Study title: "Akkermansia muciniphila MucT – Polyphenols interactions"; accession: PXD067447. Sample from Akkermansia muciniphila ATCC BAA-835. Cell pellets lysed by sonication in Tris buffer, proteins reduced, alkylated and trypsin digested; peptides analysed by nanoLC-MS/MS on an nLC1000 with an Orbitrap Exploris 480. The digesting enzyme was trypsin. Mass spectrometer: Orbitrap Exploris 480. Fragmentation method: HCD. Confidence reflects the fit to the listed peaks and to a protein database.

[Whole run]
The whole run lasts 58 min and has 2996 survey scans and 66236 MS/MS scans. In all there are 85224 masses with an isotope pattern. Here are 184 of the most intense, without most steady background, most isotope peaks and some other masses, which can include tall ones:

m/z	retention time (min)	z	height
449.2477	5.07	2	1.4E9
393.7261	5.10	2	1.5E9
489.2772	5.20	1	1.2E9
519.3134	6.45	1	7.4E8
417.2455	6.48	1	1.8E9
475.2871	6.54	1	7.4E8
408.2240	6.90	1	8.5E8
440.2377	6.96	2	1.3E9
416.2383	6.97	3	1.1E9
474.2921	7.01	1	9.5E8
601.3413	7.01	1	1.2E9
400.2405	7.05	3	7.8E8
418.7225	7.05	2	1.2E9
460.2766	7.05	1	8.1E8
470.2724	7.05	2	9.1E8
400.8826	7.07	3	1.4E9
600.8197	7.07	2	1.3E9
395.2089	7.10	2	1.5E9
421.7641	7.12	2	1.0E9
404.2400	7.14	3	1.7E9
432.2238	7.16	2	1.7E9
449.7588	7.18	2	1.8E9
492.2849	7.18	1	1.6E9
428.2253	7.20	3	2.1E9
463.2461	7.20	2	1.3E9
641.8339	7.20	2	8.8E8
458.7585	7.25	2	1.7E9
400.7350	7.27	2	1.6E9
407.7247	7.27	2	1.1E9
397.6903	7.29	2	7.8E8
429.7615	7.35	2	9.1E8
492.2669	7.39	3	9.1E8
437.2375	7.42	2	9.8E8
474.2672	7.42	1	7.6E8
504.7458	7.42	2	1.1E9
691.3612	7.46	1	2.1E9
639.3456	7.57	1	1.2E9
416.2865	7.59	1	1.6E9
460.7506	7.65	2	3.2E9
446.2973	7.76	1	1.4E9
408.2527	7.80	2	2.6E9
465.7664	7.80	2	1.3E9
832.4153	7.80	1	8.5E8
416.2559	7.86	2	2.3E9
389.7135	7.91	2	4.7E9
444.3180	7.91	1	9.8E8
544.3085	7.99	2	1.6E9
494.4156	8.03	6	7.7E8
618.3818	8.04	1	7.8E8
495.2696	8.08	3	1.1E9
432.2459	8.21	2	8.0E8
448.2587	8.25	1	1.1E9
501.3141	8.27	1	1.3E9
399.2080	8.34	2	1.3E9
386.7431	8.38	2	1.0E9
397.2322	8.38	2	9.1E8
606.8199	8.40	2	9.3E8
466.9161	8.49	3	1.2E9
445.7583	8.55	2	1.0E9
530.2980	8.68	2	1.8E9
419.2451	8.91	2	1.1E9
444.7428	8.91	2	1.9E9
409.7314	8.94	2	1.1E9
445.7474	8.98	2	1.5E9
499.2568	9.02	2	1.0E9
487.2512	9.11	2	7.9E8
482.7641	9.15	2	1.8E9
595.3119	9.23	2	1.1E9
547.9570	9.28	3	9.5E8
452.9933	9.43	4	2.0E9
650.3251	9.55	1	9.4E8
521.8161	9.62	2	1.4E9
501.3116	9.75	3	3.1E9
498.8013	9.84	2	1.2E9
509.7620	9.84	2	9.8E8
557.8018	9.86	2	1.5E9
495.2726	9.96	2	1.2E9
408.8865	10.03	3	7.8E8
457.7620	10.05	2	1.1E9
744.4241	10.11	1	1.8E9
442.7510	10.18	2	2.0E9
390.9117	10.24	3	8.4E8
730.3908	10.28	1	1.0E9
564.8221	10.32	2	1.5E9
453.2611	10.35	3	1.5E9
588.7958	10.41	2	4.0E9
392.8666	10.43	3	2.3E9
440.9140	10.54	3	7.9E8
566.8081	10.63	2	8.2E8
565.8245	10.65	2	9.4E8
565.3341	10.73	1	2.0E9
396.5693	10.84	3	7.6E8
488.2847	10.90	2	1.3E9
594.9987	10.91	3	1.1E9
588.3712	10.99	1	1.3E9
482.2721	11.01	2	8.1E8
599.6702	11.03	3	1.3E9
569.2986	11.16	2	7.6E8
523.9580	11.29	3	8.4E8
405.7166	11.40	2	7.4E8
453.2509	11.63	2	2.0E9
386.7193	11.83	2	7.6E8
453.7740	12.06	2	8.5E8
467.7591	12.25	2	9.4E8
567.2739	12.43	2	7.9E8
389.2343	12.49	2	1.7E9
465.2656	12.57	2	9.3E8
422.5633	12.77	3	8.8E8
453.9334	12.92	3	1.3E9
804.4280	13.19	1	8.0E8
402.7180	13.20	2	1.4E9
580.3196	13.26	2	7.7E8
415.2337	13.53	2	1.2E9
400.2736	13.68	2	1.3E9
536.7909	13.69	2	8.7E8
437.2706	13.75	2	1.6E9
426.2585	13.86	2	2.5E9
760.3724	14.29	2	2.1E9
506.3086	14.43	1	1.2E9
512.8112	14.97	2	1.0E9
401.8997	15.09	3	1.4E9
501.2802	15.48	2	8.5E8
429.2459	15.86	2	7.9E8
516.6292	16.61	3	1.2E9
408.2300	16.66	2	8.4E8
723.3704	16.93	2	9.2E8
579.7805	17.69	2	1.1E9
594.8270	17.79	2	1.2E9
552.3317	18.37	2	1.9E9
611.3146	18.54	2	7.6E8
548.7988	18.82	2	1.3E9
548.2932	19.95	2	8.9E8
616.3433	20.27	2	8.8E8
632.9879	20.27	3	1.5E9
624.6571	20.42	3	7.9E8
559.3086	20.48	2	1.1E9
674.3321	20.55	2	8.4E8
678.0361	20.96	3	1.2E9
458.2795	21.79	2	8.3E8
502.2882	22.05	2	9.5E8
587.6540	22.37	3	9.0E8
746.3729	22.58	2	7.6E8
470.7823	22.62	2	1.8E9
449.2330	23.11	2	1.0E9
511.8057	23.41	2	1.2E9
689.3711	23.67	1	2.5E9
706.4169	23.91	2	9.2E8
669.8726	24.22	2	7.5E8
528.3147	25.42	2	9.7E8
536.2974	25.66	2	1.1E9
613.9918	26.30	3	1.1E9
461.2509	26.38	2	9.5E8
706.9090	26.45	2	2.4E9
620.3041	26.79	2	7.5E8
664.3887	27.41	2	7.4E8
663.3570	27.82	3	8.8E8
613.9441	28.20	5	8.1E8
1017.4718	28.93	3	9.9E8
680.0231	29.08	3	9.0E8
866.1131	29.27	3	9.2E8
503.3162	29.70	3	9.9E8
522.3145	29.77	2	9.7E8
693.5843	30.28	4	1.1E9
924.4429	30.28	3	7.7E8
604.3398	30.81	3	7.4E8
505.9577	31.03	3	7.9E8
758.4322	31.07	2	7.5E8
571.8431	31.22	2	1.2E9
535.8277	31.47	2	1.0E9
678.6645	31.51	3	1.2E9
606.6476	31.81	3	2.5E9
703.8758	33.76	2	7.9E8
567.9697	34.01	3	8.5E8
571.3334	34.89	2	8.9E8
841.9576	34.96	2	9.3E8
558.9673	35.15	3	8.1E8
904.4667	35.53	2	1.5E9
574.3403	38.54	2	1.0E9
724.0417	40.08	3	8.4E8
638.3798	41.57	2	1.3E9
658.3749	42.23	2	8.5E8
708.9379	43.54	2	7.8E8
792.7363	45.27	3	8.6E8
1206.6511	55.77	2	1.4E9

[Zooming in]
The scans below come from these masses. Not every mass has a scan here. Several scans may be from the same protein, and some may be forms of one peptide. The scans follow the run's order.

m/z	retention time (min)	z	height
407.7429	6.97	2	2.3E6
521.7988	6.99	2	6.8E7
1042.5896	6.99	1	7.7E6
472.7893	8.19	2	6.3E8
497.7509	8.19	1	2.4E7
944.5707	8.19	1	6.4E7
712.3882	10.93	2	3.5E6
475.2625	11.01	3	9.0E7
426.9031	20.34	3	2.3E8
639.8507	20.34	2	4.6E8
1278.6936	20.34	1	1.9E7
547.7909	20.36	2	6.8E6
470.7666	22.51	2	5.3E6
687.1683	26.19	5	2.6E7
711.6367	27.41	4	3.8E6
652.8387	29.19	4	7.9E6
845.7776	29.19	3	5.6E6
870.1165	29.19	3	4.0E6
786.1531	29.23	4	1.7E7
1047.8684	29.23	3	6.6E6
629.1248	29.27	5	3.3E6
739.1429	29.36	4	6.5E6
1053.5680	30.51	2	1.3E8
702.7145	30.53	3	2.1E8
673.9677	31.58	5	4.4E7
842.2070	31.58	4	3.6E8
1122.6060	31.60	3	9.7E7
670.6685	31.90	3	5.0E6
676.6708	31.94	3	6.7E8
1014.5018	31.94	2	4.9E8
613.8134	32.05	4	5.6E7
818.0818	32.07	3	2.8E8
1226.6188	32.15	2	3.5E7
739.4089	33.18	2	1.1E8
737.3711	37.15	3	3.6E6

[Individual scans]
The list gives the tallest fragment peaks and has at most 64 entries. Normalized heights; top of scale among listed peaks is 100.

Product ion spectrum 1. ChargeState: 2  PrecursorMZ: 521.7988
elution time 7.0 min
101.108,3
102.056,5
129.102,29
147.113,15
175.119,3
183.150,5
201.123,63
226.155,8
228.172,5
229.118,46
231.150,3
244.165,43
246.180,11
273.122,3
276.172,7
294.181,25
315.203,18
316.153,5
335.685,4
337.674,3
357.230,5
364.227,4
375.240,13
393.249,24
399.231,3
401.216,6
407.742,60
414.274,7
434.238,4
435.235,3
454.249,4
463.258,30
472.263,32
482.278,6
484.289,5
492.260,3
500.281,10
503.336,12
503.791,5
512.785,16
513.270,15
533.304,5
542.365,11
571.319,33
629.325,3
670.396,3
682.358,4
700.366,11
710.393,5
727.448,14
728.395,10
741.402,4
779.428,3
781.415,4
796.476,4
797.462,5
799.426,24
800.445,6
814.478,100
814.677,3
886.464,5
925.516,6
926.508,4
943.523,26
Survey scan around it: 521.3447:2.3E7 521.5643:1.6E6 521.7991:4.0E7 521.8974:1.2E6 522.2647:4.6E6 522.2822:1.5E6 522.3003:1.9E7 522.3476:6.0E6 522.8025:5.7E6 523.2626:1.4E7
Likeliest peptide: VESGQKVAPK (99%)
Source protein: Large ribosomal subunit protein uL2 (rplB, B2UMT7)
Fragment ions:
- y8, 814.48
- a2, 201.12
- y8²⁺, 407.74
- b2, 229.12
- y2, 244.17
- y9²⁺, 472.26
- y9-H2O²⁺, 463.26
- y1-H2O, 129.10
- y9, 943.52
- b8, 799.43
- y3, 315.20
- y1, 147.11
- y7, 727.45
- y5, 542.37
- b7, 728.40
- y2-H2O, 226.16
- y4, 414.27
- y9-H2O, 925.52
- internal SGQK, 401.22
- internal KV, 228.17
- imm. E, 102.06
- b3, 316.15
- b8-H2O, 781.42
- y7²⁺, 364.23
- imm. K, 101.11
- y8-NH3²⁺, 399.23
- internal SGQ, 273.12
- b6, 629.33

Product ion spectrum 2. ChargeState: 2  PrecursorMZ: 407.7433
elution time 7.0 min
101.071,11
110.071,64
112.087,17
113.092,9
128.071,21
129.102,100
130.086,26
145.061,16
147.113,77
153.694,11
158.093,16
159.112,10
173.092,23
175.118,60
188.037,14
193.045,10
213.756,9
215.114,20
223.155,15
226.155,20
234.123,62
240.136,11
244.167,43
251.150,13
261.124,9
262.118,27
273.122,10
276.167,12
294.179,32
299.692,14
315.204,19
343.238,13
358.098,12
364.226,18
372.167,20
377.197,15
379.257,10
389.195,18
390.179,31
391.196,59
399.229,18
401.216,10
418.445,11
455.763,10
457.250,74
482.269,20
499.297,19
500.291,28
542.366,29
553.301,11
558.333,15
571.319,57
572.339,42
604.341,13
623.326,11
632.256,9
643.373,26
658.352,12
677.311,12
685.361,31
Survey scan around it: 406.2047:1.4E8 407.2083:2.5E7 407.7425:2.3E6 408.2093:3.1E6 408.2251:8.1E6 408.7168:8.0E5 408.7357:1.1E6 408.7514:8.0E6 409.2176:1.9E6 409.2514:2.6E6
Compared with scan 1, the neutral mass is about 228.11 Da lighter. The two peak together, so the shorter may have broken off the longer in the ion source. Shared peaks include that scan's y1, y2, y3, y5 and y7²⁺. Moved by the same mass: that scan's b6 to 401.22 (b4 here), b7 to 500.29 (b5 here), b8 to 571.32 (b6 here).
Likeliest peptide: SGQKVAPK (99%)
Source protein: Large ribosomal subunit protein uL2 (rplB, B2UMT7)
Fragment ions:
- y1-H2O, 129.10
- y1, 147.11
- b6, 571.32
- y2, 244.17
- y5, 542.37
- b5, 500.29
- y1-NH3, 130.09
- b5-H2O, 482.27
- y2-H2O, 226.16
- y3, 315.20
- y7²⁺, 364.23
- prec-NH3²⁺, 399.23
- b2, 145.06
- b6-H2O, 553.30
- imm. Q, 101.07
- b3, 273.12
- b4, 401.22

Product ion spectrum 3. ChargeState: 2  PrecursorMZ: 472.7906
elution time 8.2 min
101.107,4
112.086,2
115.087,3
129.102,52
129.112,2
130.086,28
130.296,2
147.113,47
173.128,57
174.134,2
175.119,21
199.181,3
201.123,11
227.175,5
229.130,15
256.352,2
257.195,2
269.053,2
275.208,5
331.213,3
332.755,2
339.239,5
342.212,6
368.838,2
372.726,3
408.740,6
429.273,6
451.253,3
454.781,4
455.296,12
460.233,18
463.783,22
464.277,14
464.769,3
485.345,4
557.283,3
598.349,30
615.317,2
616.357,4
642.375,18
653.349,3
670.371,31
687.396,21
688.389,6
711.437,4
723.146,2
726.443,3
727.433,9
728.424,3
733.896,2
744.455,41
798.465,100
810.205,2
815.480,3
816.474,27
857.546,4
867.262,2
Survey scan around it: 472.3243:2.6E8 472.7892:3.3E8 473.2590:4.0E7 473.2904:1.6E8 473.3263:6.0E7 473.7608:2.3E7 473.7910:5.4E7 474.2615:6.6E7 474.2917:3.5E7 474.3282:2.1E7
Likeliest peptide: SLCRPLKK (99%)
Source protein: Large ribosomal subunit protein uL2 (rplB, B2UMT7)
Fragment ions:
- b7, 798.47
- a2, 173.13
- y1-H2O, 129.10
- y1, 147.11
- y6, 744.46
- b6, 670.37
- y1-NH3, 130.09
- prec-H2O²⁺, 463.78
- a6, 642.38
- b4, 460.23
- prec-NH3²⁺, 464.28
- b2, 201.12
- y6-NH3, 727.43
- y7²⁺, 429.27
- internal PLK, 339.24
- y2, 275.21
- y4, 485.35
- y7, 857.55
- imm. K, 101.11
- b5, 557.28
- b6-NH3, 653.35
- imm. R-NH3, 112.09
- imm. R, 129.11
- y2-H2O, 257.20
- a2+i, 174.13

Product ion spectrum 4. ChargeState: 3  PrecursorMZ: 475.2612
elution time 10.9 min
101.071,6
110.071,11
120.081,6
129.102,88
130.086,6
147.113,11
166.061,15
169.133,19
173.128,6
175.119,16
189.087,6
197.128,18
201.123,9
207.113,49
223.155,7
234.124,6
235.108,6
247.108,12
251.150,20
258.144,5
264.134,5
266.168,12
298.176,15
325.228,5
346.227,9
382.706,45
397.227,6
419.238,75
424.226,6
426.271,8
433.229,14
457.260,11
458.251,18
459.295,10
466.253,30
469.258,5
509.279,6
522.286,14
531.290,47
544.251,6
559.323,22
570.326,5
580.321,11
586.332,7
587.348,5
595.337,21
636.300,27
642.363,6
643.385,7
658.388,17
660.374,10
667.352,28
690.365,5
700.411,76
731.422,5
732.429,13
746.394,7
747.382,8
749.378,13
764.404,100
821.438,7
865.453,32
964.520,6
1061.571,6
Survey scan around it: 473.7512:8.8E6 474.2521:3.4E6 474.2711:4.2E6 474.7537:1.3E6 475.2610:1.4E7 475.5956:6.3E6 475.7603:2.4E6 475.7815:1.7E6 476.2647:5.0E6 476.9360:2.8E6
Likeliest peptide: SFKPVTPSNRYK (99%)
Source protein: Large ribosomal subunit protein uL2 (rplB, B2UMT7)
Fragment ions:
- y6, 764.40
- y1-H2O, 129.10
- a2, 207.11
- y9²⁺, 531.29
- y6²⁺, 382.71
- y7, 865.45
- y5, 667.35
- b5, 559.32
- y10²⁺, 595.34
- internal PV-CO, 169.13
- internal PV, 197.13
- internal PVT, 298.18
- y9-H2O²⁺, 522.29
- y7²⁺, 433.23
- y1, 147.11
- y4, 580.32
- b6, 660.37
- internal VT, 201.12
- y6-NH3, 747.38
- internal KPVT, 426.27
- y10-H2O²⁺, 586.33
- y6-H2O, 746.39
- y9, 1061.57
- imm. F, 120.08
- b2, 235.11
- y10³⁺, 397.23
- y7-H2O²⁺, 424.23
- internal VT-CO, 173.13
- b6-H2O, 642.36
- y1-NH3, 130.09
- y8, 964.52
- prec-H2O³⁺, 469.26

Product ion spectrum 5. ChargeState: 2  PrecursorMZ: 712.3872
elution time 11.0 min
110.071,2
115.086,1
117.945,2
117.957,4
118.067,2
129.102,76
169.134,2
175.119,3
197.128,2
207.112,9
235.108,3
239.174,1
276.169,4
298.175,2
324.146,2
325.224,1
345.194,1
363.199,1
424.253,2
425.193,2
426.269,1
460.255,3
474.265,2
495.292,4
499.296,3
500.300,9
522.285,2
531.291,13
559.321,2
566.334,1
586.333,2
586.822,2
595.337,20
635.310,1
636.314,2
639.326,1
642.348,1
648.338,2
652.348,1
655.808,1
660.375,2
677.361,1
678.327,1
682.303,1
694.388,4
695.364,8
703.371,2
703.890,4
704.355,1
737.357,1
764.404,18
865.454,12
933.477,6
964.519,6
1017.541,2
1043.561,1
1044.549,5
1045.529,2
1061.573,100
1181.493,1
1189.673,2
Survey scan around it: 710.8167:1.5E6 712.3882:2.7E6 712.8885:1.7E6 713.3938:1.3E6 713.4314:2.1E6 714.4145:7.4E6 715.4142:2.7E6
Same neutral mass as scan 4, in a different charge state and at about the same time. Shared peaks include scan 4's b5, b6, y6, y7, y8, y9, y9²⁺ and y10²⁺.
Likeliest peptide: SFKPVTPSNRYK (99%)
Source protein: Large ribosomal subunit protein uL2 (rplB, B2UMT7)
Fragment ions:
- y9, 1061.57
- y1-H2O, 129.10
- y10²⁺, 595.34
- y6, 764.40
- y9²⁺, 531.29
- y7, 865.45
- a2, 207.11
- y8, 964.52
- y9-NH3, 1044.55
- internal FK, 276.17
- b4, 460.26
- b2, 235.11
- internal PVT, 298.18
- y10-H2O²⁺, 586.33
- y10-NH3²⁺, 586.82
- internal PV, 197.13
- b5, 559.32
- y10, 1189.67
- internal PV-CO, 169.13
- y9-H2O²⁺, 522.29
- b6, 660.38
- prec-H2O²⁺, 703.37
- y9-H2O, 1043.56
- internal KPVT, 426.27
- internal KPV, 325.22
- b3, 363.20
- b3-H2O, 345.19
- b11²⁺, 639.33

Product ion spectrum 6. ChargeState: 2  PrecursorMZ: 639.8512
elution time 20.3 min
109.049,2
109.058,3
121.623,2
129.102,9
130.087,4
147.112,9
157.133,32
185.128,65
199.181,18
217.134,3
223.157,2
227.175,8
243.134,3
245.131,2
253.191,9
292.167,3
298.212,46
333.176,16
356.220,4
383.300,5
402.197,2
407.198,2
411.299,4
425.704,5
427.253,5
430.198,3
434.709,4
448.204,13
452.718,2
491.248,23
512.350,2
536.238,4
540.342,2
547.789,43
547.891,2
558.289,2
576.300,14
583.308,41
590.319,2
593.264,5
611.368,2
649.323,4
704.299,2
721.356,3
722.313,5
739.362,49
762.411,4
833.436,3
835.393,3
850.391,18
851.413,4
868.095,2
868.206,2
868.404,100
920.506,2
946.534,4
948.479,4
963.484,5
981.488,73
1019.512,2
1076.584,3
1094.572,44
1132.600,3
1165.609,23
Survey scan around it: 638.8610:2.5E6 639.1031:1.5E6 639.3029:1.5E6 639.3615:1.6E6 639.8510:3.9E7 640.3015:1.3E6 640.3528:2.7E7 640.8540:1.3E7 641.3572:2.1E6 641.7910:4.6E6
Likeliest peptide: IALIEYKDGEK (99%)
Source protein: Large ribosomal subunit protein uL2 (rplB, B2UMT7)
Fragment ions:
- y7, 868.40
- y8, 981.49
- b2, 185.13
- y6, 739.36
- b3, 298.21
- y9, 1094.57
- y9²⁺, 547.79
- y10²⁺, 583.31
- a2, 157.13
- y10, 1165.61
- y8²⁺, 491.25
- y7-H2O, 850.39
- internal LI-CO, 199.18
- y3, 333.18
- y5, 576.30
- y4, 448.20
- y1, 147.11
- y1-H2O, 129.10
- internal LI, 227.18
- internal ALIE, 427.25
- y8-H2O, 963.48
- a4, 383.30
- y7-H2O²⁺, 425.70
- internal LIE, 356.22
- y1-NH3, 130.09
- y7²⁺, 434.71
- internal EYKD, 536.24
- b4, 411.30
- y4-H2O, 430.20
- internal IE, 243.13
- y6-H2O, 721.36
- internal YK, 292.17
- b5, 540.34
- y5-H2O, 558.29

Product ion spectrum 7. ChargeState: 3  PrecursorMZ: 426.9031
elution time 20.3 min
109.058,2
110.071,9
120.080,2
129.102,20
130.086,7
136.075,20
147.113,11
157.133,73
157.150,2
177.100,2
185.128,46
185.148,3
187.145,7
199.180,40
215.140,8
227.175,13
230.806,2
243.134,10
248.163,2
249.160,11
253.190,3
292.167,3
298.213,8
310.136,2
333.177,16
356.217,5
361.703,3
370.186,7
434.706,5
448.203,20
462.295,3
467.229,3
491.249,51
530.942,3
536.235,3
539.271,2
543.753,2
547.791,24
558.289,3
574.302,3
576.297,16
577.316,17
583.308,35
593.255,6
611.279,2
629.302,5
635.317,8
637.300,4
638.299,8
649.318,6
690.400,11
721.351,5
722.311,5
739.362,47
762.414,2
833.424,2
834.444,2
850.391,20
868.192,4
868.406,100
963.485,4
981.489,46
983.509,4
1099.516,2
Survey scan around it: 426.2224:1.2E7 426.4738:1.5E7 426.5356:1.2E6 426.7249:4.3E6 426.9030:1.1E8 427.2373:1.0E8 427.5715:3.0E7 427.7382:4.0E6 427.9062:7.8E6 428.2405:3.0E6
Same neutral mass as scan 6, at another charge and at about the same time. Shared peaks include that scan's y5, y6, y7, y7²⁺, y8, y8²⁺, y9²⁺ and y10²⁺.
Likeliest peptide: IALIEYKDGEK (99%)
Source protein: Large ribosomal subunit protein uL2 (rplB, B2UMT7)
Fragment ions:
- y7, 868.41
- a2, 157.13
- y8²⁺, 491.25
- y6, 739.36
- b2, 185.13
- y8, 981.49
- internal LI-CO, 199.18
- y10²⁺, 583.31
- y9²⁺, 547.79
- y4, 448.20
- y1-H2O, 129.10
- imm. Y, 136.08
- y7-H2O, 850.39
- y3, 333.18
- y5, 576.30
- internal LI, 227.18
- y1, 147.11
- internal IE, 243.13
- b3, 298.21
- internal IE-CO, 215.14
- y1-NH3, 130.09
- y6²⁺, 370.19
- y7²⁺, 434.71
- y6-H2O, 721.35
- internal LIE, 356.22
- y8-H2O, 963.49
- internal EYKD, 536.24
- y5-H2O, 558.29
- internal YK, 292.17
- y10-H2O²⁺, 574.30

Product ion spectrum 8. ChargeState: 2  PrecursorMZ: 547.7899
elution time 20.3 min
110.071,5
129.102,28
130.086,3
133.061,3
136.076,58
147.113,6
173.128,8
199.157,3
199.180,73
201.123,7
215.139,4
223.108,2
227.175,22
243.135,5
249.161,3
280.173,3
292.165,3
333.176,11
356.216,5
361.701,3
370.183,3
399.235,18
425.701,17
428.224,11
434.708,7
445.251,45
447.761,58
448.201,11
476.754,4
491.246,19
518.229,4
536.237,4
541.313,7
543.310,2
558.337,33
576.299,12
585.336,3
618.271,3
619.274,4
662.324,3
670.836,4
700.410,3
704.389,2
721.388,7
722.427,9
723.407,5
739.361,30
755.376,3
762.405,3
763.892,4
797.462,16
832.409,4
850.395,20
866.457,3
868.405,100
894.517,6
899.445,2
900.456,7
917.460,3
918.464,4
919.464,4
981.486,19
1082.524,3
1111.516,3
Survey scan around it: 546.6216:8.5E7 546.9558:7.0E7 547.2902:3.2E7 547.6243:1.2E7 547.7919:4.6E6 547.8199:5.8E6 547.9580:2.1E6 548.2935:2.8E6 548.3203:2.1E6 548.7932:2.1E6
Compared with scan 7, this peptide measures about 184.12 Da lighter. The two peak together, so the shorter may have broken off the longer in the ion source. Recurring here: scan 7's y4, y5, y6, y6²⁺, y7, y7²⁺, y8 and y8²⁺.
Likeliest peptide: LIEYKDGEK (99%)
Source protein: Large ribosomal subunit protein uL2 (rplB, B2UMT7)
Fragment ions:
- y7, 868.41
- a2, 199.18
- imm. Y, 136.08
- y6, 739.36
- y1-H2O, 129.10
- b2, 227.18
- y7-H2O, 850.40
- y8, 981.49
- y8²⁺, 491.25
- y7-H2O²⁺, 425.70
- y5, 576.30
- y3, 333.18
- y4, 448.20
- y7²⁺, 434.71
- y1, 147.11
- b3, 356.22
- internal IE, 243.14
- internal IE-CO, 215.14
- internal EYKD, 536.24
- y6²⁺, 370.18
- y1-NH3, 130.09
- b6, 762.41
- internal YK, 292.17

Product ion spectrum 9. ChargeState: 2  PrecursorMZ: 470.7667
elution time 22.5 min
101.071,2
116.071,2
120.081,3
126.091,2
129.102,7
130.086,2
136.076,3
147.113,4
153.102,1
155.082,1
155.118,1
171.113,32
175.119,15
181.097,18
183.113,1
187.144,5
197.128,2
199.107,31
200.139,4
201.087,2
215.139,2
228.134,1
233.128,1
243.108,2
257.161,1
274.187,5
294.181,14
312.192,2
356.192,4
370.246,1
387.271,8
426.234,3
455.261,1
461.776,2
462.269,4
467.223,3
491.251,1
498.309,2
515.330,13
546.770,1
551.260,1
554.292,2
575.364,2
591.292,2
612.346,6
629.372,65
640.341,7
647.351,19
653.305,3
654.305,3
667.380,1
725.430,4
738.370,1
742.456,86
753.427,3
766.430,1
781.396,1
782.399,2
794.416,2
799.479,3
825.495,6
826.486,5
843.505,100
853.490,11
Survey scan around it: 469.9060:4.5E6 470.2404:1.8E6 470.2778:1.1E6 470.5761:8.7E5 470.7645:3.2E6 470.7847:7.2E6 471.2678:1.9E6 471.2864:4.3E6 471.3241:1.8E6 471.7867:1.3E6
Likeliest peptide: YRLVDFK (55%)
Source protein: Large ribosomal subunit protein uL2 (rplB, B2UMT7), if the peptide is right
Fragment ions:
- b5, 647.35
- y2, 294.18
- y1-H2O, 129.10
- y1, 147.11
- imm. Y, 136.08
- imm. F, 120.08
- y1-NH3, 130.09
- b6, 794.42
- y4-NH3, 491.25
Probably mixed in: PTINQLVR (2+), giving y1 175.12, b2 199.11, y2 274.19, b3 312.19, y3 387.27, b4 426.23, y4 515.33, b5 554.29, y5 629.37, b6 667.38, y6 742.46, y7 843.51

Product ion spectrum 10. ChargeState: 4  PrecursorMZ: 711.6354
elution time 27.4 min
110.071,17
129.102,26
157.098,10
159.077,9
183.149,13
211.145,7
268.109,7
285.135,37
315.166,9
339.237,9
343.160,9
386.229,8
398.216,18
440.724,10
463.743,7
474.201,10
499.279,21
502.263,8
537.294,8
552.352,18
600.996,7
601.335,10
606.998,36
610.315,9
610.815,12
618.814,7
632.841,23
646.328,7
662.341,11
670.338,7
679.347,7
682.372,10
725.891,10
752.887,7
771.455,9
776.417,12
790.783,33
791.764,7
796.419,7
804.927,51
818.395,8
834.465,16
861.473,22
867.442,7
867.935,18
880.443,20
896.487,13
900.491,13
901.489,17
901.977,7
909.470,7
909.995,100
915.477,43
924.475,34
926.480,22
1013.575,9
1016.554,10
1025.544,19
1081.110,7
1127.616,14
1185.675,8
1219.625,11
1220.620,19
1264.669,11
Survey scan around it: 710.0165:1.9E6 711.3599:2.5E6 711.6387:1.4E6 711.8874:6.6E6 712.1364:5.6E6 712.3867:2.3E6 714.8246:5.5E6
Likeliest peptide: VGN[+0.9840]AMPLKNVPLGTSVHNIEIRPGSGGK (95%)
Source protein: Large ribosomal subunit protein uL2 (rplB, B2UMT7)
Fragment ions:
- y18²⁺, 910.00
- y16²⁺, 804.93
- y27³⁺, 915.48
- y18³⁺, 607.00
- y23³⁺, 790.78
- a2, 129.10
- y12²⁺, 632.84
- y17²⁺, 861.47
- b9, 926.48
- b10, 1025.54
- internal RPGS, 398.22
- internal PLKNV, 552.35
- y18-NH3²⁺, 901.49
- imm. H, 110.07
- y24³⁺, 834.47
- y11, 1127.62
- y9, 900.49
- y26³⁺, 896.49
- internal PL-CO, 183.15
- y15²⁺, 776.42
- y12, 1264.67
- y20²⁺, 1016.55
- y14²⁺, 725.89
- b2, 157.10
- b5, 474.20
- y13²⁺, 682.37
- b4, 343.16
- y10, 1013.58
- a4, 315.17
- internal PLK, 339.24
- y8, 771.46
- internal GT, 159.08
- y23²⁺, 1185.68
- y6, 502.26
- y8²⁺, 386.23
- y16-NH3²⁺, 796.42
- internal PL, 211.15
- b9²⁺, 463.74

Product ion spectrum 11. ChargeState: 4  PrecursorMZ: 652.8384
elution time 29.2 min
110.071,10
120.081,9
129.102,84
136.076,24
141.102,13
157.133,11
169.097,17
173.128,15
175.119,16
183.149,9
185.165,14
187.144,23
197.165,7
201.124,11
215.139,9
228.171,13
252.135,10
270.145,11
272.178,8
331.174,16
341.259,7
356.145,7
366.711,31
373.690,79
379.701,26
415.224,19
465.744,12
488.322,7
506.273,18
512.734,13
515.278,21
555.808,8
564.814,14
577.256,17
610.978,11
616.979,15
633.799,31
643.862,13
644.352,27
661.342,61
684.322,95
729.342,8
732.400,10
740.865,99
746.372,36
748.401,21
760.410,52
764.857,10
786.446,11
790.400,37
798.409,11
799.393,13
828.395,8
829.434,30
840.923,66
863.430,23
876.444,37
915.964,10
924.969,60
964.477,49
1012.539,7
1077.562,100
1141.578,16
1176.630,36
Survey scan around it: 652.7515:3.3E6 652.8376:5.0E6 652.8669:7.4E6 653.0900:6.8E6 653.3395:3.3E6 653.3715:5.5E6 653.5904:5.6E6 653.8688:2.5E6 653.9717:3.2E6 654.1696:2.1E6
Likeliest peptide: RNKFDVPATVLTIEYDPNRTCR (99%)
Source protein: Large ribosomal subunit protein uL2 (rplB, B2UMT7)
Fragment ions:
- y12²⁺, 740.87
- y11²⁺, 684.32
- y6²⁺, 373.69
- y14²⁺, 840.92
- b5, 661.34
- y16²⁺, 924.97
- b6, 760.41
- y13²⁺, 790.40
- y15²⁺, 876.44
- y6, 746.37
- y10²⁺, 633.80
- imm. Y, 136.08
- internal LT-CO, 187.14
- b9²⁺, 515.28
- b9-H2O²⁺, 506.27
- y9²⁺, 577.26
- internal PA, 169.10
- y1, 175.12
- b5²⁺, 331.17
- internal TV-CO, 173.13
- y16³⁺, 616.98
- b10²⁺, 564.81
- y8²⁺, 512.73
- internal PA-CO, 141.10
- internal PAT, 270.15
- internal TV, 201.12
- y16-H2O²⁺, 915.96
- internal PAT-H2O, 252.14
- imm. F, 120.08
- internal LT, 215.14
- b10-H2O²⁺, 555.81
- y6-NH3, 729.34
Probably mixed in: KVLTDMESLIR (2+), giving b2 228.17, y4 488.32, y6 748.40, y7 863.43, y8 964.48, y9 1077.56, y10 1176.63

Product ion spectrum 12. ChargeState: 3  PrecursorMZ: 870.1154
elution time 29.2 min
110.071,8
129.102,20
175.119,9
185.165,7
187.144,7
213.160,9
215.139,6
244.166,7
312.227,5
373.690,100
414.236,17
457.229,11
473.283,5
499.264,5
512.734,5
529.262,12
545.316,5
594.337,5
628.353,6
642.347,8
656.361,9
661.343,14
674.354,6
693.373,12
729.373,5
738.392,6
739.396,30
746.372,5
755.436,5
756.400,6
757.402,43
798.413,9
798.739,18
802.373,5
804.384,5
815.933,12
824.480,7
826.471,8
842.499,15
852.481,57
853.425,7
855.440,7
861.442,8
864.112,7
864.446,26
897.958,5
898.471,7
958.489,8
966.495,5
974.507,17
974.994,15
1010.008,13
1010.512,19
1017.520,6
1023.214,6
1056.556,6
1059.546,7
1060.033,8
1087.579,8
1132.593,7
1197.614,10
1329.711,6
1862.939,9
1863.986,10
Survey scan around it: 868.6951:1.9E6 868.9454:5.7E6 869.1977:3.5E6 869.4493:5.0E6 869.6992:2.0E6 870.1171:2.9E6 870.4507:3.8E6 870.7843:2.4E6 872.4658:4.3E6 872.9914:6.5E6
The same neutral mass as scan 11, in a different charge state and at about the same time. Recurring here: scan 11's b5, y1, y6, y6²⁺ and y8²⁺.
Likeliest peptide: RNKFDVPATVLTIEYDPNRTCR (60%)
Source protein: Large ribosomal subunit protein uL2 (rplB, B2UMT7), if the peptide is right
Fragment ions:
- y6²⁺, 373.69
- prec-NH3³⁺, 864.45
- y17²⁺, 974.51
- b5, 661.34
- y1, 175.12
- prec-H2O³⁺, 864.11
- y8²⁺, 512.73
- y6, 746.37

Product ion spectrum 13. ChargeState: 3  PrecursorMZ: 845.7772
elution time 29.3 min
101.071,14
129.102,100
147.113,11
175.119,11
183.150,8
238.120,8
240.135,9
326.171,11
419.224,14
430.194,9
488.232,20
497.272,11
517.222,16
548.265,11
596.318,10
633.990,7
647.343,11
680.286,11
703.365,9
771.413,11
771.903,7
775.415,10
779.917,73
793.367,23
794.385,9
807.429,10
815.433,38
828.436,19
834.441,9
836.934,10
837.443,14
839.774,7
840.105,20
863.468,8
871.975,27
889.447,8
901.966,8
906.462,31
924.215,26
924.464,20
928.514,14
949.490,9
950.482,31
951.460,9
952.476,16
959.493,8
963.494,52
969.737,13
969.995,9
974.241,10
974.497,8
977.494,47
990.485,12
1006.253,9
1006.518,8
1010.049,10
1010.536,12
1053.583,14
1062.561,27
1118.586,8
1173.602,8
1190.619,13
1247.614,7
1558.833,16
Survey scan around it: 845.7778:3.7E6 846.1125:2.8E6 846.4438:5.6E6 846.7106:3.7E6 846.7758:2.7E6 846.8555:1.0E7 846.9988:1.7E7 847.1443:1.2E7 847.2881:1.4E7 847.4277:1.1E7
Likeliest peptide: DGEKSYILAPTGLQVGMKVESGQK (99%)
Source protein: Large ribosomal subunit protein uL2 (rplB, B2UMT7)
Fragment ions:
- y1-H2O, 129.10
- y15²⁺, 779.92
- y9, 963.49
- b9, 977.49
- b16²⁺, 815.43
- b8, 906.46
- y10, 1062.56
- y17²⁺, 871.98
- b7, 793.37
- prec-NH3³⁺, 840.11
- b5, 517.22
- y15, 1558.83
- y4, 419.22
- y20²⁺, 1053.58
- y18²⁺, 928.51
- imm. Q, 101.07
- y11, 1190.62
- internal PTGLQ, 497.27
- b6, 680.29
- y1, 147.11
- y6, 647.34
- y5, 548.27
- y15-NH3²⁺, 771.41
- y19²⁺, 1010.05
- y23³⁺, 807.43
- b4, 430.19
- y11-NH3, 1173.60
- b9-H2O, 959.49
- b8-NH3, 889.45
- y17-NH3²⁺, 863.47
- prec-H2O³⁺, 839.77

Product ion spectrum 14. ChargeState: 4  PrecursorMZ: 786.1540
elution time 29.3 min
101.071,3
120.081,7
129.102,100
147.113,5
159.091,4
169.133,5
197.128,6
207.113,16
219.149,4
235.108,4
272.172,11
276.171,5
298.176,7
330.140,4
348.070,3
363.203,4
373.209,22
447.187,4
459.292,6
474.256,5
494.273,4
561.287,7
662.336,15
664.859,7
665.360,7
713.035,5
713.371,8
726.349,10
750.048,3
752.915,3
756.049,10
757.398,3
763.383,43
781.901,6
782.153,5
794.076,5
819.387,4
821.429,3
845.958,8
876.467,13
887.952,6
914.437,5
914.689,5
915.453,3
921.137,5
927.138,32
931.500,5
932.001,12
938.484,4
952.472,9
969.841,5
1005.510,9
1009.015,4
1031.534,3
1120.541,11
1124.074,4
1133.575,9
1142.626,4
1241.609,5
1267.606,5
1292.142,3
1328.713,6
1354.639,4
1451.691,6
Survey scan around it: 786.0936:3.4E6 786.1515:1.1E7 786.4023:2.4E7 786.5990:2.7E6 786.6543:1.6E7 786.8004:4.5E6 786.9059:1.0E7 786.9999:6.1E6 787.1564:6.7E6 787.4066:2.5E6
Against scan 4, this peptide measures about 1717.83 Da heavier. Shared peaks include scan 4's b2 and y1. Moved by the same mass, divided by the ion's charge: scan 4's y6²⁺ to 1241.61 (y21²⁺ here), y7²⁺ to 1292.14 (y22²⁺ here), y10³⁺ to 969.84 (y25³⁺ here).
Likeliest peptide: SFKPVTPSNRYKVWPSFDEITTSTPEK (99%)
Source protein: Large ribosomal subunit protein uL2 (rplB, B2UMT7)
Fragment ions:
- y1-H2O, 129.10
- y7, 763.38
- y24³⁺, 927.14
- y3, 373.21
- a2, 207.11
- y6, 662.34
- y8, 876.47
- y10, 1120.54
- y13²⁺, 726.35
- b19³⁺, 756.05
- b19²⁺, 1133.58
- y9, 1005.51
- b18³⁺+i, 713.37
- b14²⁺, 845.96
- y5, 561.29
- internal PVT, 298.18
- imm. F, 120.08
- internal PV, 197.13
- prec-NH3⁴⁺, 781.90
- y13, 1451.69
- internal PV-CO, 169.13
- b18³⁺, 713.04
- prec-NH3⁴⁺+i, 782.15
- internal FK, 276.17
- y11, 1267.61
- y4, 474.26
- y21²⁺, 1241.61
- y25³⁺, 969.84
- y1, 147.11
- y12, 1354.64
- imm. W, 159.09
- b2, 235.11
- y14²⁺, 819.39
- b3, 363.20
- internal PSFD, 447.19
- b13²⁺, 752.92
- y22²⁺, 1292.14

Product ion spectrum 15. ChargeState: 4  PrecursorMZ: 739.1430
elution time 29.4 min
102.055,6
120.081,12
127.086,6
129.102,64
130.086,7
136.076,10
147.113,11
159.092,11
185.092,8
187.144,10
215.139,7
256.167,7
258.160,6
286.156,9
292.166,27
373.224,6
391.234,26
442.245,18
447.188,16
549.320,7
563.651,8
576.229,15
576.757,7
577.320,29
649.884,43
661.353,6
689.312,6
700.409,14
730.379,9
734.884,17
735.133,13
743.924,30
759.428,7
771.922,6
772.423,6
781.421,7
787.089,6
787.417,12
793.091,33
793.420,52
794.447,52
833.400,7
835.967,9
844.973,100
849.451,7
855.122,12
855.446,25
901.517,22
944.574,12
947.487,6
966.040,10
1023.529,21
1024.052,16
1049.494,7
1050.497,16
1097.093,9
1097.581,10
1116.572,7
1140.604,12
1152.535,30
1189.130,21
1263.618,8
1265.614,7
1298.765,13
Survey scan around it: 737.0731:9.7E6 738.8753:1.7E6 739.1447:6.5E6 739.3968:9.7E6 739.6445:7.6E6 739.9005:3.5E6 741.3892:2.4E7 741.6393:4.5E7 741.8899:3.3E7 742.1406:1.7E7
Likeliest peptide: YKVWPSFDEITTSTPEKSLCRPLKK (99%)
Source protein: Large ribosomal subunit protein uL2 (rplB, B2UMT7)
Fragment ions:
- y15²⁺, 844.97
- y1-H2O, 129.10
- y14²⁺, 794.45
- y21³⁺+i, 793.42
- y11²⁺, 649.88
- y21³⁺, 793.09
- y13²⁺, 743.92
- b9, 1152.54
- b4, 577.32
- b2, 292.17
- b3, 391.23
- y16²⁺, 901.52
- y21²⁺, 1189.13
- prec-NH3⁴⁺, 734.88
- internal PSFD, 447.19
- internal PSFDE, 576.23
- y12²⁺, 700.41
- prec-NH3⁴⁺+i, 735.13
- y11, 1298.77
- imm. F, 120.08
- y8, 944.57
- y22³⁺, 855.12
- y20²⁺, 1140.60
- y1, 147.11
- imm. W, 159.09
- y17²⁺, 966.04
- internal IT-CO, 187.14
- imm. Y, 136.08
- y15-H2O²⁺, 835.97
- y19²⁺, 1097.09
- internal VW, 286.16
- internal PS, 185.09
- y15³⁺, 563.65
- a4, 549.32
- internal IT, 215.14
- y1-NH3, 130.09
- b10, 1265.61
- internal VW-CO, 258.16
- imm. E, 102.06
- internal PSFDEI, 689.31
- b3-H2O, 373.22

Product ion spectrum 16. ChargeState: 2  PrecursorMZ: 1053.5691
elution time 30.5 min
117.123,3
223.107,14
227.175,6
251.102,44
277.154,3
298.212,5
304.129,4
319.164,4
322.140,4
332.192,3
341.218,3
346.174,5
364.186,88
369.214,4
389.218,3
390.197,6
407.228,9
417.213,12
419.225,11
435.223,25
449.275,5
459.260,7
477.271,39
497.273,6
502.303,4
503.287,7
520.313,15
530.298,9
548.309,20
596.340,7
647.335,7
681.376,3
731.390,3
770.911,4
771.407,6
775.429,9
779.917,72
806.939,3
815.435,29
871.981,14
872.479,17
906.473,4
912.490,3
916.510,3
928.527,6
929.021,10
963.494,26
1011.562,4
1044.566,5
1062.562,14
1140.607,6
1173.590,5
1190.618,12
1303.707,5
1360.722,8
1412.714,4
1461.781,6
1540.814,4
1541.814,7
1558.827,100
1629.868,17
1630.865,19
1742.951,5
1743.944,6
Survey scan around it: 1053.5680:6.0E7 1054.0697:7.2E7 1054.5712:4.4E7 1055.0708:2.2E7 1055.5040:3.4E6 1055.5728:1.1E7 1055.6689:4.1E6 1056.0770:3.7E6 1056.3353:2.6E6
Compared with scan 13, this peptide measures about 429.19 Da lighter. Recurring here: that scan's y6, y9, y10, y11, y15, y15²⁺, y17²⁺ and y18²⁺. Shifted by that mass: that scan's b6 to 251.10 (b2 here), b7 to 364.19 (b3 here), b8 to 477.27 (b4 here), b9 to 548.31 (b5 here).
Likeliest peptide: SYILAPTGLQVGMKVESGQK (99%)
Source protein: Large ribosomal subunit protein uL2 (rplB, B2UMT7)
Fragment ions:
- y15, 1558.83
- b3, 364.19
- y15²⁺, 779.92
- b2, 251.10
- b4, 477.27
- y16²⁺, 815.44
- y9, 963.49
- b5, 548.31
- y16+i, 1630.87
- y17²⁺+i, 872.48
- y16, 1629.87
- a5, 520.31
- y10, 1062.56
- a2, 223.11
- y17²⁺, 871.98
- y11, 1190.62
- y4, 419.23
- y18²⁺+i, 929.02
- b5-H2O, 530.30
- y7, 775.43
- y13, 1360.72
- y15-H2O+i, 1541.81
- b4-H2O, 459.26
- internal PTGLQV, 596.34
- y6, 647.34
- y18²⁺, 928.53
- y15-NH3²⁺, 771.41
- internal IL, 227.18
- y17+i, 1743.94
- y14, 1461.78
- internal PTGLQ, 497.27
- y11-NH3, 1173.59
- internal ILA, 298.21
- y12, 1303.71
- b10, 1044.57
- b3-H2O, 346.17
- a4, 449.28
- y17, 1742.95
- y15-H2O, 1540.81
- y15-H2O²⁺, 770.91
- internal PTGL, 369.21
- y8, 906.47
- y3, 332.19
- internal LQV, 341.22
- y14²⁺, 731.39
- internal YI, 277.15
- b9, 916.51

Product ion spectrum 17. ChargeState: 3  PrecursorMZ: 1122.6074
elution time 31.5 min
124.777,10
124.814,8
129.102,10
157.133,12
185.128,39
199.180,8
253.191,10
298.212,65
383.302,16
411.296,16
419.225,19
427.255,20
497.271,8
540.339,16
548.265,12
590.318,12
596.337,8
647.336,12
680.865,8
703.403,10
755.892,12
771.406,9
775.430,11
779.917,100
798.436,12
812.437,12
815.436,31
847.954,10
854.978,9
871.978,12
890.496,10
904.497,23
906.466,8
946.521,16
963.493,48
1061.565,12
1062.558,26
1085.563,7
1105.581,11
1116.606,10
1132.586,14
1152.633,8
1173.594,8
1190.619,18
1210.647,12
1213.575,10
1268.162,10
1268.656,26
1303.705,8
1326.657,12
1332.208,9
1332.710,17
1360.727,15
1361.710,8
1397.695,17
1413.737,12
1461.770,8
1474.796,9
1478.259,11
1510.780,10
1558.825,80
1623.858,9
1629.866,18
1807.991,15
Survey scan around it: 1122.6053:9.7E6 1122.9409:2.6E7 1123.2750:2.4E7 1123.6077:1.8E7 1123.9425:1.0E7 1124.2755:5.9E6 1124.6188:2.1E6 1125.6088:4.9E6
Against scan 13, the neutral mass is about 830.49 Da heavier. The peaks in common include scan 13's y5, y6, y9, y10, y11, y15, y15²⁺ and y17²⁺. Moved by the same mass: scan 13's b6 to 1510.78 (b13 here), b7 to 1623.86 (b14 here), b9 to 1807.99 (b16 here).
Likeliest peptide: IALIEYKDGEKSYILAPTGLQVGMKVESGQK (99%)
Source protein: Large ribosomal subunit protein uL2 (rplB, B2UMT7)
Fragment ions:
- y15²⁺, 779.92
- y15, 1558.83
- b3, 298.21
- y9, 963.49
- b2, 185.13
- y16²⁺, 815.44
- y10, 1062.56
- y24²⁺+i, 1268.66
- b16²⁺, 904.50
- internal ALIE, 427.26
- y4, 419.23
- y16, 1629.87
- y11, 1190.62
- y25²⁺+i, 1332.71
- b4, 411.30
- b8, 946.52
- a4, 383.30
- b5, 540.34
- y13, 1360.73
- b16, 1807.99
- b10, 1132.59
- y17²⁺, 871.98
- b14²⁺, 812.44
- y26²⁺, 1413.74
- y5, 548.27
- b13²⁺, 755.89
- y6, 647.34
- y23²⁺, 1210.65
- a2, 157.13
- y27²⁺, 1478.26
- y7, 775.43
- y24²⁺, 1268.16
- b13, 1510.78
- prec-H2O³⁺, 1116.61
- y1-H2O, 129.10
- b6, 703.40
- y25²⁺, 1332.21
- y15-NH3²⁺, 771.41
- b14, 1623.86
- y8, 906.47
- b21²⁺, 1152.63
- y11-NH3, 1173.59
- internal PTGLQ, 497.27
- internal PTGLQV, 596.34
- y13²⁺, 680.87
- y14, 1461.77
- y12, 1303.71

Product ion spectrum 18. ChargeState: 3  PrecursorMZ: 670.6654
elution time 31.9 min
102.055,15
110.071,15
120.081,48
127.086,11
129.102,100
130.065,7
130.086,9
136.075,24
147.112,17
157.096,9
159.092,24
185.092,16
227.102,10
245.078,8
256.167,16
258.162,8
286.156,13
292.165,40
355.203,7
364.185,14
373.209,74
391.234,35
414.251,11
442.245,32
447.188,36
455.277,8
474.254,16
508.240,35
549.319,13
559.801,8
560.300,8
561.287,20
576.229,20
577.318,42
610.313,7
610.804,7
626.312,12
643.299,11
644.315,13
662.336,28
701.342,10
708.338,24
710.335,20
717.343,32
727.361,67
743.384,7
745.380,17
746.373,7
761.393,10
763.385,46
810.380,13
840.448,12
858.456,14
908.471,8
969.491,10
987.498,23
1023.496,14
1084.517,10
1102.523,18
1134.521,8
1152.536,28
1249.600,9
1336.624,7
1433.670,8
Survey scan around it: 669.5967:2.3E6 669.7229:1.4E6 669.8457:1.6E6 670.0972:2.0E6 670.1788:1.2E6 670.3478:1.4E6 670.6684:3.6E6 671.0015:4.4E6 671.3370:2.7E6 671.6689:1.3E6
Relative to scan 15, this peptide measures about 943.57 Da lighter. The peaks in common include that scan's b2, b3, b4, b9 and y1. Moved by the same mass, divided by the ion's charge: that scan's y21²⁺ to 717.34 (y13²⁺ here).
Likeliest peptide: YKVWPSFDEIT[-18.0106]TSTPEK (50%); YKVWPSFDEITT[-18.0106]STPEK (30%)
Source protein: Large ribosomal subunit protein uL2 (rplB, B2UMT7)
Fragment ions, assuming the first:
- y1-H2O, 129.10
- y3, 373.21
- y7-H2O, 727.36
- imm. F, 120.08
- b4, 577.32
- b2, 292.17
- internal PSFD, 447.19
- b3, 391.23
- y13²⁺, 717.34
- y6, 662.34
- b9, 1152.54
- imm. W, 159.09
- imm. Y, 136.08
- y13-H2O²⁺, 708.34
- y9, 987.50
- y5, 561.29
- internal PSFDE, 576.23
- y10, 1102.52
- y1, 147.11
- y7, 745.38
- internal PS, 185.09
- y4, 474.25
- imm. E, 102.06
- y7-H2O²⁺, 364.19
- b8, 1023.50
- y8, 858.46
- a4, 549.32
- y6-H2O, 644.32
- y14²⁺, 810.38
- internal VW, 286.16
- y8-H2O, 840.45
- internal KVW, 414.25
- y10-H2O, 1084.52
- b6, 761.39
- y9-H2O, 969.49
- internal PE, 227.10
- y11, 1249.60
- y1-NH3, 130.09
- internal PS-CO, 157.10
- internal DE, 245.08
- internal VW-CO, 258.16
- y13, 1433.67
- b9-H2O, 1134.52
- b7, 908.47
- y3-H2O, 355.20
- y12, 1336.62
- b6-H2O, 743.38

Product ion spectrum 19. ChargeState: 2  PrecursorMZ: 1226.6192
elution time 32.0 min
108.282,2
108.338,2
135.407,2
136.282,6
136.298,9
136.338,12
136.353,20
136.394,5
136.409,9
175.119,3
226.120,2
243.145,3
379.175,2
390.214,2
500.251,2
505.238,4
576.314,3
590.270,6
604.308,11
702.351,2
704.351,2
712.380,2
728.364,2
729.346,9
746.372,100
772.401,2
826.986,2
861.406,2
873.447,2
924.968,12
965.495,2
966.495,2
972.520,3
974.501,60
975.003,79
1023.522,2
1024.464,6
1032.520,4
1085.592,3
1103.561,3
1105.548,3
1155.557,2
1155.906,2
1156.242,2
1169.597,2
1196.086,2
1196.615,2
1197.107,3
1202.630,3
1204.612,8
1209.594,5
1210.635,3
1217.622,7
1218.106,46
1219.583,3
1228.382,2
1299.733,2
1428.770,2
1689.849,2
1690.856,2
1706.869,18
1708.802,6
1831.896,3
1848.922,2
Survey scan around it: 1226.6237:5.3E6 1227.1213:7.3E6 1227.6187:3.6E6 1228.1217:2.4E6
Compared with scan 11, the neutral mass is about 156.10 Da lighter. The peaks in common include that scan's y1, y6 and y16²⁺. Shifted by that mass: scan 11's b5 to 505.24 (b4 here), b6 to 604.31 (b5 here).
Likeliest peptide: NKFDVPATVLTIEYDPNRTCR (99%)
Source protein: Large ribosomal subunit protein uL2 (rplB, B2UMT7)
Fragment ions:
- y6, 746.37
- y17²⁺+i, 975.00
- y17²⁺, 974.50
- prec-NH3²⁺, 1218.11
- b15, 1706.87
- y16²⁺, 924.97
- b5, 604.31
- y6-NH3, 729.35
- prec-H2O²⁺, 1217.62
- y8, 1024.46
- b4, 505.24
- b10, 1085.59
- b9, 972.52
- b2, 243.15
- y1, 175.12
- y19²⁺, 1105.55
- a5, 576.31
- y16-NH3, 1831.90
- b12, 1299.73
- y16, 1848.92
- b13, 1428.77
- y3, 379.18
- b3, 390.21
- b15-NH3+i, 1690.86
- y6-H2O, 728.36
- b2-NH3, 226.12
- y20²⁺, 1169.60
- b15-NH3, 1689.85
- y17-H2O²⁺, 965.50
- b7, 772.40
- y7, 861.41
- b8, 873.45

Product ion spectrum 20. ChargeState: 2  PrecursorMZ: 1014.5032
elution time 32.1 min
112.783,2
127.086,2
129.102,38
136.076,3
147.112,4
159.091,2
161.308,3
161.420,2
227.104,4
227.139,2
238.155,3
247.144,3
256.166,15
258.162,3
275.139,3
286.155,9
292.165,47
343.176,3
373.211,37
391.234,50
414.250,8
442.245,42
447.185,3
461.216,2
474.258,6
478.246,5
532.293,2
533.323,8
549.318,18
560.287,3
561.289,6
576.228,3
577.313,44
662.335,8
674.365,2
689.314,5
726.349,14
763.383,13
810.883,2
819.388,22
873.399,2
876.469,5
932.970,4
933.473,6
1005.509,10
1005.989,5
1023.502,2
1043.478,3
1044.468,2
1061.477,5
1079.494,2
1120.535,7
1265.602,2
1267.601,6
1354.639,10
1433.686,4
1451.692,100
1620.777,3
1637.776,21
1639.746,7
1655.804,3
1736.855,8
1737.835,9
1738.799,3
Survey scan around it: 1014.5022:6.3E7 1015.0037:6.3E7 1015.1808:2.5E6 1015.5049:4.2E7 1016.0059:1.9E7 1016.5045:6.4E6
Compared with scan 15, the neutral mass is about 925.55 Da lighter. The peaks in common include scan 15's b2, b3, b4 and y1. Shifted by that mass, divided by the ion's charge: scan 15's y11 to 373.21 (y3 here), y21²⁺ to 726.35 (y13²⁺ here).
Likeliest peptide: YKVWPSFDEITTSTPEK (99%)
Source protein: Large ribosomal subunit protein uL2 (rplB, B2UMT7)
Fragment ions:
- y13, 1451.69
- b3, 391.23
- b2, 292.17
- b4, 577.31
- y1-H2O, 129.10
- y3, 373.21
- y14²⁺, 819.39
- y14, 1637.78
- a4, 549.32
- y13²⁺, 726.35
- y7, 763.38
- y12, 1354.64
- y9, 1005.51
- internal VW, 286.16
- internal KVW, 414.25
- y6, 662.34
- y10, 1120.54
- y5, 561.29
- y11, 1267.60
- y4, 474.26
- y16²⁺+i, 933.47
- prec-NH3²⁺, 1005.99
- y8, 876.47
- internal PSFDEI, 689.31
- internal PE, 227.10
- y1, 147.11
- y13-H2O, 1433.69
- y16²⁺, 932.97
- b2-NH3, 275.14
- b4-NH3, 560.29
- internal PSFDE, 576.23
- internal VW-CO, 258.16
- imm. Y, 136.08
- internal PSFD, 447.19
- b14, 1655.80
- b5, 674.37
- imm. W, 159.09
- b8, 1023.50
- y14-NH3²⁺, 810.88

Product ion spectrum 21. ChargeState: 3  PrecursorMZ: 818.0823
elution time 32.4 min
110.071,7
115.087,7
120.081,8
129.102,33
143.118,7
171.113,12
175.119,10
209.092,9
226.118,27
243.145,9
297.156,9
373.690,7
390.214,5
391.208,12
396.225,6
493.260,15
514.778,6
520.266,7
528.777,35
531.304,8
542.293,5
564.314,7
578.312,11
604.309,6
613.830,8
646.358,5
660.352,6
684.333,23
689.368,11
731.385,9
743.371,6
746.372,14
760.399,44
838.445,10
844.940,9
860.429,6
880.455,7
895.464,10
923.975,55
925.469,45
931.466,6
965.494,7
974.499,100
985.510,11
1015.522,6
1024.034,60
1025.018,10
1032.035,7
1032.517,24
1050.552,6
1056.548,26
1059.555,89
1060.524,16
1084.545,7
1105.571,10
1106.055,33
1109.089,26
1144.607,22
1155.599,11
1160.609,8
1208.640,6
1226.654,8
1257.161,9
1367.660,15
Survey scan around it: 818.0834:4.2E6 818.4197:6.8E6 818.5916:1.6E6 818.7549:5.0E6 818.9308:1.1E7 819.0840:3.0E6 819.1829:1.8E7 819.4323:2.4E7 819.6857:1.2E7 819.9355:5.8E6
The same neutral mass as scan 19, at another charge and at about the same time. The peaks in common include scan 19's b2, b3, b5, y1, y6 and y17²⁺.
Likeliest peptide: NKFDVPATVLTIEYDPNRTCR (90%)
Source protein: Large ribosomal subunit protein uL2 (rplB, B2UMT7)
Fragment ions:
- y17²⁺, 974.50
- b2-NH3, 226.12
- y6, 746.37
- y1, 175.12
- b2, 243.15
- imm. F, 120.08
- y6²⁺, 373.69
- y17-H2O²⁺, 965.49
- b5, 604.31
- b3, 390.21
Probably mixed in: KNGLEFAPQAVAVTGTGSRLDKTAEAEGWLR (4+), giving y4 531.30, b5 542.29, y6 731.39, b7 760.40, y7 860.43, y8 931.47, b9 985.51, y9 1032.52, b10 1056.55, y10 1160.61, b12 1226.65

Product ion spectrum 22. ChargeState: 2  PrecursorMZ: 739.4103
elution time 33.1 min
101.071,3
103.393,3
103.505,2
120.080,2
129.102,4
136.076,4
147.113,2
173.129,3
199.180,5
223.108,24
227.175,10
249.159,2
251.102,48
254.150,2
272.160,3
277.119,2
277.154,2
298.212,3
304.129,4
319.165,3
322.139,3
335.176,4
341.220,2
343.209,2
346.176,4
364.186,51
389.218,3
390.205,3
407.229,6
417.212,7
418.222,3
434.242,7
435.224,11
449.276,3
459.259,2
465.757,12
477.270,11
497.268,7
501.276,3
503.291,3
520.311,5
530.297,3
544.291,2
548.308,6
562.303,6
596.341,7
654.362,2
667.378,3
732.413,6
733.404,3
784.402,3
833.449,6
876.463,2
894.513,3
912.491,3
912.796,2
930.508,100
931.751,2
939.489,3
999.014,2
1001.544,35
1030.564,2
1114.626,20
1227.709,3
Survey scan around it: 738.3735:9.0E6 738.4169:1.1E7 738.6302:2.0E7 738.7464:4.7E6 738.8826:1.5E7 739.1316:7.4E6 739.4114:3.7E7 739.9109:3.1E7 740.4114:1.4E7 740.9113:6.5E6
Compared with scan 16, this peptide measures about 628.32 Da lighter. Shared peaks include scan 16's b2, b3, b4 and b5. Shifted by that mass: that scan's y7 to 147.11 (y1 here), y9 to 335.18 (y3 here), y10 to 434.24 (y4 here), y11 to 562.30 (y5 here), y13 to 732.41 (y7 here).
Likeliest peptide: SYILAPTGLQVGMK (99%)
Source protein: Large ribosomal subunit protein uL2 (rplB, B2UMT7)
Fragment ions:
- y9, 930.51
- b3, 364.19
- b2, 251.10
- y10, 1001.54
- a2, 223.11
- y11, 1114.63
- y9²⁺, 465.76
- b4, 477.27
- internal IL, 227.18
- internal PTGLQV, 596.34
- y4, 434.24
- internal PTGLQ, 497.27
- y4-NH3, 417.21
- y8, 833.45
- y7, 732.41
- y5, 562.30
- b5, 548.31
- a5, 520.31
- internal IL-CO, 199.18
- imm. Y, 136.08
- b3-H2O, 346.18
- y3, 335.18
- y1-H2O, 129.10
- y9-H2O, 912.49
- a4, 449.28
- y12, 1227.71
- internal ILA, 298.21
- b5-H2O, 530.30
- y10²⁺, 501.28
- imm. Q, 101.07
- internal TGL, 272.16
- internal YI-CO, 249.16
- b4-H2O, 459.26
- y1, 147.11
- internal LQV, 341.22
- internal YI, 277.15
- internal TGL-H2O, 254.15

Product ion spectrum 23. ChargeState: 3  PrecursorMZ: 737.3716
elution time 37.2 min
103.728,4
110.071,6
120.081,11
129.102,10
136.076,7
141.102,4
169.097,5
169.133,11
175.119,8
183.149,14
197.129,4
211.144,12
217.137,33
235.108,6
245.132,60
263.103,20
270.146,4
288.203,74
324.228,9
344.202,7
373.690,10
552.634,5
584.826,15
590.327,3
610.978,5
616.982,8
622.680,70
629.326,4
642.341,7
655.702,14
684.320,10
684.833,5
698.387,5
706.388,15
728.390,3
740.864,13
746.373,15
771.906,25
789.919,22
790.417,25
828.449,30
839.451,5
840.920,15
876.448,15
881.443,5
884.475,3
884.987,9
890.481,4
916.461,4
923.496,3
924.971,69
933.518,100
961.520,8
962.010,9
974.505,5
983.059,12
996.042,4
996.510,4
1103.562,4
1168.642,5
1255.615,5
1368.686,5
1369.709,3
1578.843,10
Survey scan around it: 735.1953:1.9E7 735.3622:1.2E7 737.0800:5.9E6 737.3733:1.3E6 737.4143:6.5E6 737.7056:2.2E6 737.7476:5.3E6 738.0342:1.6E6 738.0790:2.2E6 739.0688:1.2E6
Relative to scan 19, the neutral mass is about 242.13 Da lighter. The peaks in common include that scan's y1, y6, y16²⁺ and y17²⁺. Shifted by that mass: scan 19's b4 to 263.10 (b2 here).
Likeliest peptide: FDVPATVLTIEYDPNRTCR (99%)
Source protein: Large ribosomal subunit protein uL2 (rplB, B2UMT7)
Fragment ions:
- y16²⁺, 924.97
- b2, 263.10
- y6, 746.37
- y14²⁺, 840.92
- y15²⁺, 876.45
- y12²⁺, 740.86
- imm. F, 120.08
- y11²⁺, 684.32
- y6²⁺, 373.69
- y1, 175.12
- y16³⁺, 616.98
- imm. Y, 136.08
- a2, 235.11
- y17²⁺, 974.51
- b11-H2O, 1168.64
- b16²⁺, 916.46
- internal PAT, 270.15

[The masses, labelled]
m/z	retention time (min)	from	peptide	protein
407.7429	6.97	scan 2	SGQKVAPK	rplB
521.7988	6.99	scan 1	VESGQKVAPK	rplB
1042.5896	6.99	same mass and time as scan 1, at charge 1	VESGQKVAPK	rplB
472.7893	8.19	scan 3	SLCRPLKK	rplB
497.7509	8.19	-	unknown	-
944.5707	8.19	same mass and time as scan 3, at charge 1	SLCRPLKK	rplB
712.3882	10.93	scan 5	SFKPVTPSNRYK	rplB
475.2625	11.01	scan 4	SFKPVTPSNRYK	rplB
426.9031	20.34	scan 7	IALIEYKDGEK	rplB
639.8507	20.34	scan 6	IALIEYKDGEK	rplB
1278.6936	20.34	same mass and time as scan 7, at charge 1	IALIEYKDGEK	rplB
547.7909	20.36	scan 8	LIEYKDGEK	rplB
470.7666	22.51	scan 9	YRLVDFK (uncertain)	rplB, if the peptide is right
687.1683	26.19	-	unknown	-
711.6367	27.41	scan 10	VGN[+0.9840]AMPLKNVPLGTSVHNIEIRPGSGGK	rplB
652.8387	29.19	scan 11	RNKFDVPATVLTIEYDPNRTCR	rplB
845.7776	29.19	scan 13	DGEKSYILAPTGLQVGMKVESGQK	rplB
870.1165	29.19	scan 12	RNKFDVPATVLTIEYDPNRTCR (uncertain)	rplB, if the peptide is right
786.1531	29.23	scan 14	SFKPVTPSNRYKVWPSFDEITTSTPEK	rplB
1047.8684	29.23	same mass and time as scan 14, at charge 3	SFKPVTPSNRYKVWPSFDEITTSTPEK	rplB
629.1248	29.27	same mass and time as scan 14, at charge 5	SFKPVTPSNRYKVWPSFDEITTSTPEK	rplB
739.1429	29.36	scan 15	YKVWPSFDEITTSTPEKSLCRPLKK	rplB
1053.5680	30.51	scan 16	SYILAPTGLQVGMKVESGQK	rplB
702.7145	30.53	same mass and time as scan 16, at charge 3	SYILAPTGLQVGMKVESGQK	rplB
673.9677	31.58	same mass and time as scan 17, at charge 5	IALIEYKDGEKSYILAPTGLQVGMKVESGQK	rplB
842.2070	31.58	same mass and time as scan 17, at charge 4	IALIEYKDGEKSYILAPTGLQVGMKVESGQK	rplB
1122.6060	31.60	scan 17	IALIEYKDGEKSYILAPTGLQVGMKVESGQK	rplB
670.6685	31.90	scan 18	YKVWPSFDEIT[-18.0106]TSTPEK (site uncertain)	rplB
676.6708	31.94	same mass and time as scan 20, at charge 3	YKVWPSFDEITTSTPEK	rplB
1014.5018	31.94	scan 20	YKVWPSFDEITTSTPEK	rplB
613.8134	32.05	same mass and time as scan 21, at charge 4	NKFDVPATVLTIEYDPNRTCR	rplB
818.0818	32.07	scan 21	NKFDVPATVLTIEYDPNRTCR	rplB
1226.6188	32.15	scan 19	NKFDVPATVLTIEYDPNRTCR	rplB
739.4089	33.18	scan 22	SYILAPTGLQVGMK	rplB
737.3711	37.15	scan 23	FDVPATVLTIEYDPNRTCR	rplB

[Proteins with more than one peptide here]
- Scans 1, 2, 3, 4, 5, 6, 7, 8, 10, 11, 13, 14, 15, 16, 17, 18, 19, 20, 21, 22 and 23: 17 peptides of Large ribosomal subunit protein uL2 (rplB, B2UMT7). These scans cover residues 5-39 and 69-153 of its 278 residues. Scans 9 and 12 may belong here too.